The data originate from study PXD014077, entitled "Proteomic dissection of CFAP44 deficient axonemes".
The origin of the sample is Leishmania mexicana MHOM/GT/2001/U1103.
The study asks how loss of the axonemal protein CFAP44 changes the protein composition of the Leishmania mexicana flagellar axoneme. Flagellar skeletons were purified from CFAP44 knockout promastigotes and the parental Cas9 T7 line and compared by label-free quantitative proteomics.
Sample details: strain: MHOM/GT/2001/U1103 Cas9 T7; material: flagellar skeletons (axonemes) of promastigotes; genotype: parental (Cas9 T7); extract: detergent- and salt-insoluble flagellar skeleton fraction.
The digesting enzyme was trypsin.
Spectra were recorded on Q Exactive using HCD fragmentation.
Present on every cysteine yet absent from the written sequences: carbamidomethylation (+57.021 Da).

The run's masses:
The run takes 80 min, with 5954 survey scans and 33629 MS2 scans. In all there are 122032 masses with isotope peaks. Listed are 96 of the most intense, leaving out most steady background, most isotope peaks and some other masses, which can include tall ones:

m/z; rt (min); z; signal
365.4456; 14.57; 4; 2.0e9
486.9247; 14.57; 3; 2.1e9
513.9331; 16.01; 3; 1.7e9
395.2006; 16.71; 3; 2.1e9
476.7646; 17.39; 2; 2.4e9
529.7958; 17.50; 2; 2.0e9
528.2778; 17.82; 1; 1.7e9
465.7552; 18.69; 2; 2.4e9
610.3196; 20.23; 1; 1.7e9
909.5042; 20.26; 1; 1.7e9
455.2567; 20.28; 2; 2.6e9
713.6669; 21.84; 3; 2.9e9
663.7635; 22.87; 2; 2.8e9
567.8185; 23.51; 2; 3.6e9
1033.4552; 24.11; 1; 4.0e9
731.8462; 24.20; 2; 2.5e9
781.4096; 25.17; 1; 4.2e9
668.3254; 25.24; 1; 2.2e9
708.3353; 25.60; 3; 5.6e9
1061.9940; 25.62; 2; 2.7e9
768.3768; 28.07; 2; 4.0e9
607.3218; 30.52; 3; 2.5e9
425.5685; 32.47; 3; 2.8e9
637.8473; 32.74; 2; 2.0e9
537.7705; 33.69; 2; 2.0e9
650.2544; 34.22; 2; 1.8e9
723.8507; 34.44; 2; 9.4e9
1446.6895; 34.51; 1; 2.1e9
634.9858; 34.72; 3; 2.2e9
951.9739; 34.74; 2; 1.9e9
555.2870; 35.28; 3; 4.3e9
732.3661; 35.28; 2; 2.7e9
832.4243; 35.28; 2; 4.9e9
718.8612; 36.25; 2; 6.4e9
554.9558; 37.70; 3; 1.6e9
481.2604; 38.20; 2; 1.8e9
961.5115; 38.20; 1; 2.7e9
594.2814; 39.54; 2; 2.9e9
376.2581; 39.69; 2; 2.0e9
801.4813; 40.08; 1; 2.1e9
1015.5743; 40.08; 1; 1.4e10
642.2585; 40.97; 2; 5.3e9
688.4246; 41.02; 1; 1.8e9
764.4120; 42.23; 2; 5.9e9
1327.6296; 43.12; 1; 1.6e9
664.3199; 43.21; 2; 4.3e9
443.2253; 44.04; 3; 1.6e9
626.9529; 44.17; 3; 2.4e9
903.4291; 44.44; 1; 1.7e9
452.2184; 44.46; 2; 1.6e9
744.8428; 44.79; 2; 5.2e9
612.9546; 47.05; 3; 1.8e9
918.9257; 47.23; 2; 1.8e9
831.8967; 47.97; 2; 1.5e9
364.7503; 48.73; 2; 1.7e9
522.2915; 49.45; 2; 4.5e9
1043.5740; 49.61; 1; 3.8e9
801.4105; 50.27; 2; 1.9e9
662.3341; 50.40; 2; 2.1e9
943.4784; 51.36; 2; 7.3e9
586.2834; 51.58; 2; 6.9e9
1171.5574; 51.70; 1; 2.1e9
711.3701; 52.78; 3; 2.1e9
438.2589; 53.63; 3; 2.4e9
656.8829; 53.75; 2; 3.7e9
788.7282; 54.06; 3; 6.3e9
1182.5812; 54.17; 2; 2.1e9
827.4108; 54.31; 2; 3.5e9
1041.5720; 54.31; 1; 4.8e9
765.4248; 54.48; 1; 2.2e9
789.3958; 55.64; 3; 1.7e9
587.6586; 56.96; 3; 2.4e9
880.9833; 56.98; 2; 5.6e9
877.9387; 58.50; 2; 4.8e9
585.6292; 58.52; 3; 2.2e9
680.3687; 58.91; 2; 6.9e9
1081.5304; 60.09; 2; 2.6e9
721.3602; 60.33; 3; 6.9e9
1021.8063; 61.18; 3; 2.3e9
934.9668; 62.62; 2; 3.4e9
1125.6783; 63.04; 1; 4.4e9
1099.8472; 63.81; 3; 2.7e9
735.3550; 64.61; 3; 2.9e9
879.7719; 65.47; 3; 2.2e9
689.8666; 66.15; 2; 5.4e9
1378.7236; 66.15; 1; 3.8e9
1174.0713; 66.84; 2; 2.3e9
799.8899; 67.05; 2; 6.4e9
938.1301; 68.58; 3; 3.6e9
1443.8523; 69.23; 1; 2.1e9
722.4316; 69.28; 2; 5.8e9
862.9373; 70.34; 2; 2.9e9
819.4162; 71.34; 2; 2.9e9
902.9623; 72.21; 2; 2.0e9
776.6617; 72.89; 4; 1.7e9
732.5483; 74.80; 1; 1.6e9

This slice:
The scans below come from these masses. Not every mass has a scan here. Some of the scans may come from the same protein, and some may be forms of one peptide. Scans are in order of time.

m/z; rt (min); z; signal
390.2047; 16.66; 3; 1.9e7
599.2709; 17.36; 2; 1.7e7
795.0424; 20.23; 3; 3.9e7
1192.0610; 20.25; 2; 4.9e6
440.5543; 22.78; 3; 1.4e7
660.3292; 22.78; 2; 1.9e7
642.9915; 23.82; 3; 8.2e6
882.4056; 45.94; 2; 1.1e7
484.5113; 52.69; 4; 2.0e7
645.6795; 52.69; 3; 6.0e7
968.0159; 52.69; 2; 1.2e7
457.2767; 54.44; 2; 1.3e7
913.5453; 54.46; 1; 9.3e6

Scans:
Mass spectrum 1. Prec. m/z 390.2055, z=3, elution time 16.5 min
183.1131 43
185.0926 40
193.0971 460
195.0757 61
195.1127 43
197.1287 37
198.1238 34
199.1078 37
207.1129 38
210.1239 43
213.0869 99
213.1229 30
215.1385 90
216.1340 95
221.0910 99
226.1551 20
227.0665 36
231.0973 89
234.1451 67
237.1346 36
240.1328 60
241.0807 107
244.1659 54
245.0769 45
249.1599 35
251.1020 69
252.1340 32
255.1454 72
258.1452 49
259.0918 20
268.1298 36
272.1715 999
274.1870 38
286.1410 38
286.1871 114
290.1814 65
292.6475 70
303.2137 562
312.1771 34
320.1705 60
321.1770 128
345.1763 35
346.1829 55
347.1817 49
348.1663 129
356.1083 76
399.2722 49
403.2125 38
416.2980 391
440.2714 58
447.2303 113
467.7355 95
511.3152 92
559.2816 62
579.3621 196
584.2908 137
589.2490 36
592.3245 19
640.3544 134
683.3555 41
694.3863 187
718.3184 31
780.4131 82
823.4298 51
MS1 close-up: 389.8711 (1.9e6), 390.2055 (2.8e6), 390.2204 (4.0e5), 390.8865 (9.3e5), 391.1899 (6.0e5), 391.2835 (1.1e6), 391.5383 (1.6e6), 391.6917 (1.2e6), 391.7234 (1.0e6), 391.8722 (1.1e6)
Candidate: SKEEDYIKR picked at isotope +1
Probability correct: 99%
Protein: Translation initiation factor (LMXM_17_1290, E9ARA1)
Peak assignments: 303.2137 y2; 416.2980 y3; 579.3621 y4; 290.1814 y4++; 694.3863 y5; 823.4298 y6; 216.1340 b2; 345.1763 b3; 589.2490 b5; 286.1871 y2-NH3; 399.2722 y3-NH3; 403.2125 y6-H2O++; 467.7355 y7-H2O++; 198.1238 b2-H2O; 199.1078 b2-NH3

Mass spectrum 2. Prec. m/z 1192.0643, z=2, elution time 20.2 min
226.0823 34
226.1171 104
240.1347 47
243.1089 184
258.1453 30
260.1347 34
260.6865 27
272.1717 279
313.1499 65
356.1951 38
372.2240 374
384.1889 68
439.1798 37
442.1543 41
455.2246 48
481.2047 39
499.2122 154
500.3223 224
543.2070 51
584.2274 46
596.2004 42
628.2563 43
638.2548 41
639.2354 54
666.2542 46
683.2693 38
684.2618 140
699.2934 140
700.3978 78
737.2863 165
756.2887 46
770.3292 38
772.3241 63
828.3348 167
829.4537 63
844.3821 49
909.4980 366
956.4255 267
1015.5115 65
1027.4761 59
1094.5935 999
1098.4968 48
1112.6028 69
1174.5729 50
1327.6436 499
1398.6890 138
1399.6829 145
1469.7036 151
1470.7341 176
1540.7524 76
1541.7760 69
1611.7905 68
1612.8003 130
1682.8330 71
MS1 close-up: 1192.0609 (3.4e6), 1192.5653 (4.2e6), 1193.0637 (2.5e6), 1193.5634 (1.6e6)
Candidate: AGNQGDSAAAAAAPSGAADEAEKPQK
Probability correct: 99%
Protein: Guanine nucleotide-binding protein subunit beta-like protein (LMXM_06_0030, E9AKN1)
Peak assignments: 372.2240 y3; 500.3223 y4; 700.3978 y6; 829.4537 y7; 1015.5115 y9; 1327.6436 y13; 1398.6890 y14; 1469.7036 y15; 1540.7524 y16; 1611.7905 y17; 1682.8330 y18; 243.1089 b3; 543.2070 b6; 772.3241 b9; 258.1453 y2-NH3; 226.0823 b3-NH3; 683.2693 b8-H2O; 684.2618 b8-NH3; 240.1347 internal AAP; 313.1499 internal APSG; 384.1889 internal PSGAA; 499.2122 internal PSGAAD; 1399.6829 y14 isotope; 1612.8003 y17 isotope

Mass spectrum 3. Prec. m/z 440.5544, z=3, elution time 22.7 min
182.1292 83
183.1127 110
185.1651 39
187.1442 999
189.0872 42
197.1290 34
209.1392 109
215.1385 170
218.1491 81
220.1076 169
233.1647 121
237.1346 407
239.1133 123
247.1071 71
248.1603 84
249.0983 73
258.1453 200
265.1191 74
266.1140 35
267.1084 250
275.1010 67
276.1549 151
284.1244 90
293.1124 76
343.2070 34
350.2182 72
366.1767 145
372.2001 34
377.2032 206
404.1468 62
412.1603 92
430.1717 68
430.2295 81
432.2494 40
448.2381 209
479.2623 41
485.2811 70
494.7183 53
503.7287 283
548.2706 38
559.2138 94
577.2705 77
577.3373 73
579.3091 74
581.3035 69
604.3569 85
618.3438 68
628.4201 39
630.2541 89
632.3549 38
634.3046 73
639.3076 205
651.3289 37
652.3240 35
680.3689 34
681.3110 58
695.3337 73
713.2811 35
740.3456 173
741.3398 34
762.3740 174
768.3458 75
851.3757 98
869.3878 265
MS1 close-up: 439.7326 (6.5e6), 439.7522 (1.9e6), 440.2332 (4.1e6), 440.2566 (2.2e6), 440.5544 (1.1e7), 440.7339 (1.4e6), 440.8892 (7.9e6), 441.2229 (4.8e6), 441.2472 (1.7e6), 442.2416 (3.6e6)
Candidate: TLVHEYEATEK
Probability correct: 99%
Protein: Translation initiation factor (LMXM_17_1290, E9ARA1)
Peak assignments: 276.1549 y2; 377.2032 y3; 448.2381 y4; 740.3456 y6; 869.3878 y7; 503.7287 y8++; 215.1385 b2; 258.1453 y2-H2O; 430.2295 y4-H2O; 851.3757 y7-H2O; 494.7183 y8-H2O++; 197.1290 b2-H2O; 187.1442 a2; 209.1392 internal VH-CO; 237.1346 internal VH; 239.1133 internal HE-CO; 249.0983 internal HE-H2O; 265.1191 internal EY-CO; 267.1084 internal HE; 275.1010 internal EY-H2O; 293.1124 internal EY; 350.2182 internal LVH; 366.1767 internal VHE; 412.1603 internal HEY-H2O; 430.1717 internal HEY; 479.2623 internal LVHE; 559.2138 internal HEYE

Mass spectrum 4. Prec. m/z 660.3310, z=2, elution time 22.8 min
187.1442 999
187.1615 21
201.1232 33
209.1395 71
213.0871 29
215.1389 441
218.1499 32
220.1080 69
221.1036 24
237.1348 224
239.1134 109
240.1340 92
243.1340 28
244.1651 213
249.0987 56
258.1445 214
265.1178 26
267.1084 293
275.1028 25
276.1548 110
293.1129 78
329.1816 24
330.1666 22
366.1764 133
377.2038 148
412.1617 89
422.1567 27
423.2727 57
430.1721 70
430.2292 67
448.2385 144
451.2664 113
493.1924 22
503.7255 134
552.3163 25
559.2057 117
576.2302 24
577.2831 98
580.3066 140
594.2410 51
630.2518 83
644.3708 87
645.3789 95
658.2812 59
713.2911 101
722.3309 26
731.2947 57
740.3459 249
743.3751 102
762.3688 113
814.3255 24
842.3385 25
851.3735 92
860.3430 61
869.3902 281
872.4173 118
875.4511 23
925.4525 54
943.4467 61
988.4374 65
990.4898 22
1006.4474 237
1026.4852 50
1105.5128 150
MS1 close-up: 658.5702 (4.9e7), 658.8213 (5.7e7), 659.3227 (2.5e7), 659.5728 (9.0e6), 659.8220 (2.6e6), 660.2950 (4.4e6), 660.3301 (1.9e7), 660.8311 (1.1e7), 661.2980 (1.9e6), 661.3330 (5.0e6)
The same neutral mass as scan 3, in a different charge state and at about the same time. Shared peaks include scan 3's b2, y2, y3, y4, y6, y7 and y8++.
Candidate: TLVHEYEATEK
Probability correct: 99%
Protein: Translation initiation factor (LMXM_17_1290, E9ARA1)
Peak assignments: 276.1548 y2; 377.2038 y3; 448.2385 y4; 577.2831 y5; 740.3459 y6; 869.3902 y7; 1006.4474 y8; 503.7255 y8++; 1105.5128 y9; 215.1389 b2; 451.2664 b4; 580.3066 b5; 743.3751 b6; 872.4173 b7; 943.4467 b8; 258.1445 y2-H2O; 430.2292 y4-H2O; 722.3309 y6-H2O; 851.3735 y7-H2O; 988.4374 y8-H2O; 925.4525 b8-H2O; 1026.4852 b9-H2O; 187.1442 a2; 423.2727 a4; 552.3163 a5; 209.1395 internal VH-CO; 237.1348 internal VH; 239.1134 internal HE-CO; 249.0987 internal HE-H2O; 265.1178 internal EY-CO; 267.1084 internal HE; 275.1028 internal EY-H2O; 293.1129 internal EY; 366.1764 internal VHE; 412.1617 internal HEY-H2O; 422.1567 internal EYE; 430.1721 internal HEY; 493.1924 internal EYEA

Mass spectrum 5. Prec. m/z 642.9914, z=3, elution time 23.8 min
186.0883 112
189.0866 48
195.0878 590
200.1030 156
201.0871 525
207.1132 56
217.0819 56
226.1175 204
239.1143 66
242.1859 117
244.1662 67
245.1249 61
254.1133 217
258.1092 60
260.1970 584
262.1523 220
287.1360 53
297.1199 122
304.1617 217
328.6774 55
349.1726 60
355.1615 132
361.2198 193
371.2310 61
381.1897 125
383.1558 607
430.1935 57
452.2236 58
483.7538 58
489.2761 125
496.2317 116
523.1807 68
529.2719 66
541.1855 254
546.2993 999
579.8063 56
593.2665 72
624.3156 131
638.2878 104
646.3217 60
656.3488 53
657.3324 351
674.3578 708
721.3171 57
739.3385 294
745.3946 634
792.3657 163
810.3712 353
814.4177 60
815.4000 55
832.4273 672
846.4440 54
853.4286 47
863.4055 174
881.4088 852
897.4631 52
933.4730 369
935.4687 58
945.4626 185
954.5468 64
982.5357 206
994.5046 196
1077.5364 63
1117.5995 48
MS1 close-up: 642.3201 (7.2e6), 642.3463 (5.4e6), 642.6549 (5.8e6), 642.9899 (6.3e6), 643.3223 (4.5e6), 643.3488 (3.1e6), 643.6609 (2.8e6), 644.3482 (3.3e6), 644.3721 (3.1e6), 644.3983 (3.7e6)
Candidate: AADTAAHTAALTSAQGQVSR
Probability correct: 99%
Protein: Uncharacterized protein (LMXM_14_0790, E9APS4)
Peak assignments: 262.1523 y2; 361.2198 y3; 489.2761 y4; 546.2993 y5; 674.3578 y6; 745.3946 y7; 832.4273 y8; 933.4730 y9; 1117.5995 y11; 258.1092 b3; 430.1935 b5; 638.2878 b7; 739.3385 b8; 810.3712 b9; 881.4088 b10; 994.5046 b11; 245.1249 y2-NH3; 529.2719 y5-NH3; 656.3488 y6-H2O; 657.3324 y6-NH3; 328.6774 y6-H2O++; 814.4177 y8-H2O; 815.4000 y8-NH3; 721.3171 b8-H2O; 792.3657 b9-H2O; 863.4055 b10-H2O; 1077.5364 b12-H2O; 186.0883 internal QG; 189.0866 internal TS; 200.1030 internal AQ; 217.0819 internal DT; 239.1143 internal HT; 287.1360 internal SAQ; 381.1897 internal TAAH

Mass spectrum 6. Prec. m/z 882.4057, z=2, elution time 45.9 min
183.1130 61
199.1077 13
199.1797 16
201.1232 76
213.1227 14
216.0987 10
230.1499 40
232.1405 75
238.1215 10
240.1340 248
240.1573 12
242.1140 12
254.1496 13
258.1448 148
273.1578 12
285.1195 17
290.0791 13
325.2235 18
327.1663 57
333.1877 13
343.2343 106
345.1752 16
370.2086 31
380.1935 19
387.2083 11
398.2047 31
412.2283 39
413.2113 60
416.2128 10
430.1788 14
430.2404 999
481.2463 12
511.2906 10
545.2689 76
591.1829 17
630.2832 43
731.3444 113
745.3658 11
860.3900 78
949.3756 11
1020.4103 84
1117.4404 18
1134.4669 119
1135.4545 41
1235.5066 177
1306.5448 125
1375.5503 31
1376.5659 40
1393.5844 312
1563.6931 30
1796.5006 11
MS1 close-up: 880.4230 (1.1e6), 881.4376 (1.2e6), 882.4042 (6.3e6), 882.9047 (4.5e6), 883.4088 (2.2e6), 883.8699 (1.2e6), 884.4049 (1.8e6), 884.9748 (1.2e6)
Candidate: LSGISATNCEWDPTGR
Probability correct: 99%
Protein: Translation initiation factor (LMXM_17_1290, E9ARA1)
Peak assignments: 232.1405 y2; 333.1877 y3; 430.2404 y4; 545.2689 y5; 731.3444 y6; 860.3900 y7; 1020.4103 y8; 1134.4669 y9; 1235.5066 y10; 1306.5448 y11; 1393.5844 y12; 1563.6931 y14; 201.1232 b2; 258.1448 b3; 412.2283 y4-H2O; 413.2113 y4-NH3; 1117.4404 y9-NH3; 1375.5503 y12-H2O; 1376.5659 y12-NH3; 183.1130 b2-H2O; 240.1340 b3-H2O; 511.2906 b6-H2O; 230.1499 a3; 199.1077 internal PT; 216.0987 internal TN; 290.0791 internal CE; 345.1752 internal SGIS; 591.1829 internal CEWD

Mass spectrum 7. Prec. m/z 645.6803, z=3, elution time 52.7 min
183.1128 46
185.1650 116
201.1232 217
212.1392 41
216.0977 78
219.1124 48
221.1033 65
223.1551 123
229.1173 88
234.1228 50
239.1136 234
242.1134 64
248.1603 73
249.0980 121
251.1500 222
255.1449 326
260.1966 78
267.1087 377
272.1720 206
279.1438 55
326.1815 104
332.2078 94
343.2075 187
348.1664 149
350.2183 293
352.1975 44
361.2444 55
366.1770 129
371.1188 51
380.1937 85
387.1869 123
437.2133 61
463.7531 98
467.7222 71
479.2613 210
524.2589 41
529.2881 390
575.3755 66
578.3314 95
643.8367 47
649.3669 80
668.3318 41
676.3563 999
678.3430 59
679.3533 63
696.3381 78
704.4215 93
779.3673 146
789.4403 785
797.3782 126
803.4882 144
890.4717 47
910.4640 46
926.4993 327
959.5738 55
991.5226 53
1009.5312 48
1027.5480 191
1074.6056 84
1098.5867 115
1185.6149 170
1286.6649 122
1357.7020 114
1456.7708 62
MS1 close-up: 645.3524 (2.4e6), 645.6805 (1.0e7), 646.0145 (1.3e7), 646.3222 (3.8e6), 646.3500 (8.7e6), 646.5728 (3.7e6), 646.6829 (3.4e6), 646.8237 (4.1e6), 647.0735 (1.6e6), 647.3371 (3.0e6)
Candidate: VLHEVATSATHLFWAPR
Probability correct: 99%
Protein: Translation initiation factor (LMXM_17_1290, E9ARA1)
Peak assignments: 272.1720 y2; 343.2075 y3; 529.2881 y4; 676.3563 y5; 789.4403 y6; 926.4993 y7; 463.7531 y7++; 1027.5480 y8; 1098.5867 y9; 1185.6149 y10; 1286.6649 y11; 643.8367 y11++; 1357.7020 y12; 679.3533 y12++; 1456.7708 y13; 350.2183 b3; 479.2613 b4; 578.3314 b5; 649.3669 b6; 1009.5312 b10; 255.1449 y2-NH3; 326.1815 y3-NH3; 332.2078 b3-H2O; 890.4717 b9-H2O; 991.5226 b10-H2O; 185.1650 a2; 201.1232 internal EV-CO; 221.1033 internal TH-H2O; 223.1551 internal LH-CO; 229.1173 internal EV; 239.1136 internal TH; 249.0980 internal HE-H2O; 251.1500 internal LH; 267.1087 internal HE; 348.1664 internal HEV-H2O; 352.1975 internal THL; 366.1770 internal HEV; 380.1937 internal LHE; 437.2133 internal HEVA

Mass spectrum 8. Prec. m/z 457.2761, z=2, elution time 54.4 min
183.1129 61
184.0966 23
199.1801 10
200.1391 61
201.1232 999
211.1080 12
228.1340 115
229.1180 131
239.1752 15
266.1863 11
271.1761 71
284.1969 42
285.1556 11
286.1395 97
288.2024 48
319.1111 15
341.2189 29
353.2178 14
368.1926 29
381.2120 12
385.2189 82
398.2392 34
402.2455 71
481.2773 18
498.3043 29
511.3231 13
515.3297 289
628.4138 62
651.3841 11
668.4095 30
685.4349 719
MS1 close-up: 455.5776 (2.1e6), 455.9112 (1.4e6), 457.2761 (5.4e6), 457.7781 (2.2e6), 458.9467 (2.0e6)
Candidate: DIGIINLR
Probability correct: 99%
Protein: Translation initiation factor (LMXM_17_1290, E9ARA1)
Peak assignments: 288.2024 y2; 402.2455 y3; 515.3297 y4; 628.4138 y5; 685.4349 y6; 229.1180 b2; 286.1395 b3; 271.1761 y2-NH3; 385.2189 y3-NH3; 498.3043 y4-NH3; 668.4095 y6-NH3; 211.1080 b2-H2O; 381.2120 b4-H2O; 201.1232 a2; 200.1391 internal IN-CO; 228.1340 internal IN; 284.1969 internal IGI; 341.2189 internal IIN; 398.2392 internal GIIN

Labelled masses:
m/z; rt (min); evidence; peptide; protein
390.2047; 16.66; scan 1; SKEEDYIKR picked at isotope +1; Translation initiation factor (E9ARA1)
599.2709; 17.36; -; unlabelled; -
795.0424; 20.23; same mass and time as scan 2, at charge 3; AGNQGDSAAAAAAPSGAADEAEKPQK; Guanine nucleotide-binding protein subunit beta-like protein (E9AKN1)
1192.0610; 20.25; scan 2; AGNQGDSAAAAAAPSGAADEAEKPQK; Guanine nucleotide-binding protein subunit beta-like protein (E9AKN1)
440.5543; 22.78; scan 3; TLVHEYEATEK; Translation initiation factor (E9ARA1)
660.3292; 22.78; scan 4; TLVHEYEATEK; Translation initiation factor (E9ARA1)
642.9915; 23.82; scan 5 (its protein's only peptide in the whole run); AADTAAHTAALTSAQGQVSR; Uncharacterized protein (E9APS4) (rests on one peptide)
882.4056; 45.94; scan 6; LSGISATNCEWDPTGR; Translation initiation factor (E9ARA1)
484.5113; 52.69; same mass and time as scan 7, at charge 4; VLHEVATSATHLFWAPR; Translation initiation factor (E9ARA1)
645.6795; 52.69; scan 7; VLHEVATSATHLFWAPR; Translation initiation factor (E9ARA1)
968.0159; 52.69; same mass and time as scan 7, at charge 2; VLHEVATSATHLFWAPR; Translation initiation factor (E9ARA1)
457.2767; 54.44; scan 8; DIGIINLR; Translation initiation factor (E9ARA1)
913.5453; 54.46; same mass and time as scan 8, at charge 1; DIGIINLR; Translation initiation factor (E9ARA1)

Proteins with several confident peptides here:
- Scans 1, 3, 4, 6, 7 and 8: 5 peptides of Translation initiation factor (LMXM_17_1290, E9ARA1). These scans cover residues 255-262, 484-500, 531-546, 609-619 and 635-643 of its 709 residues.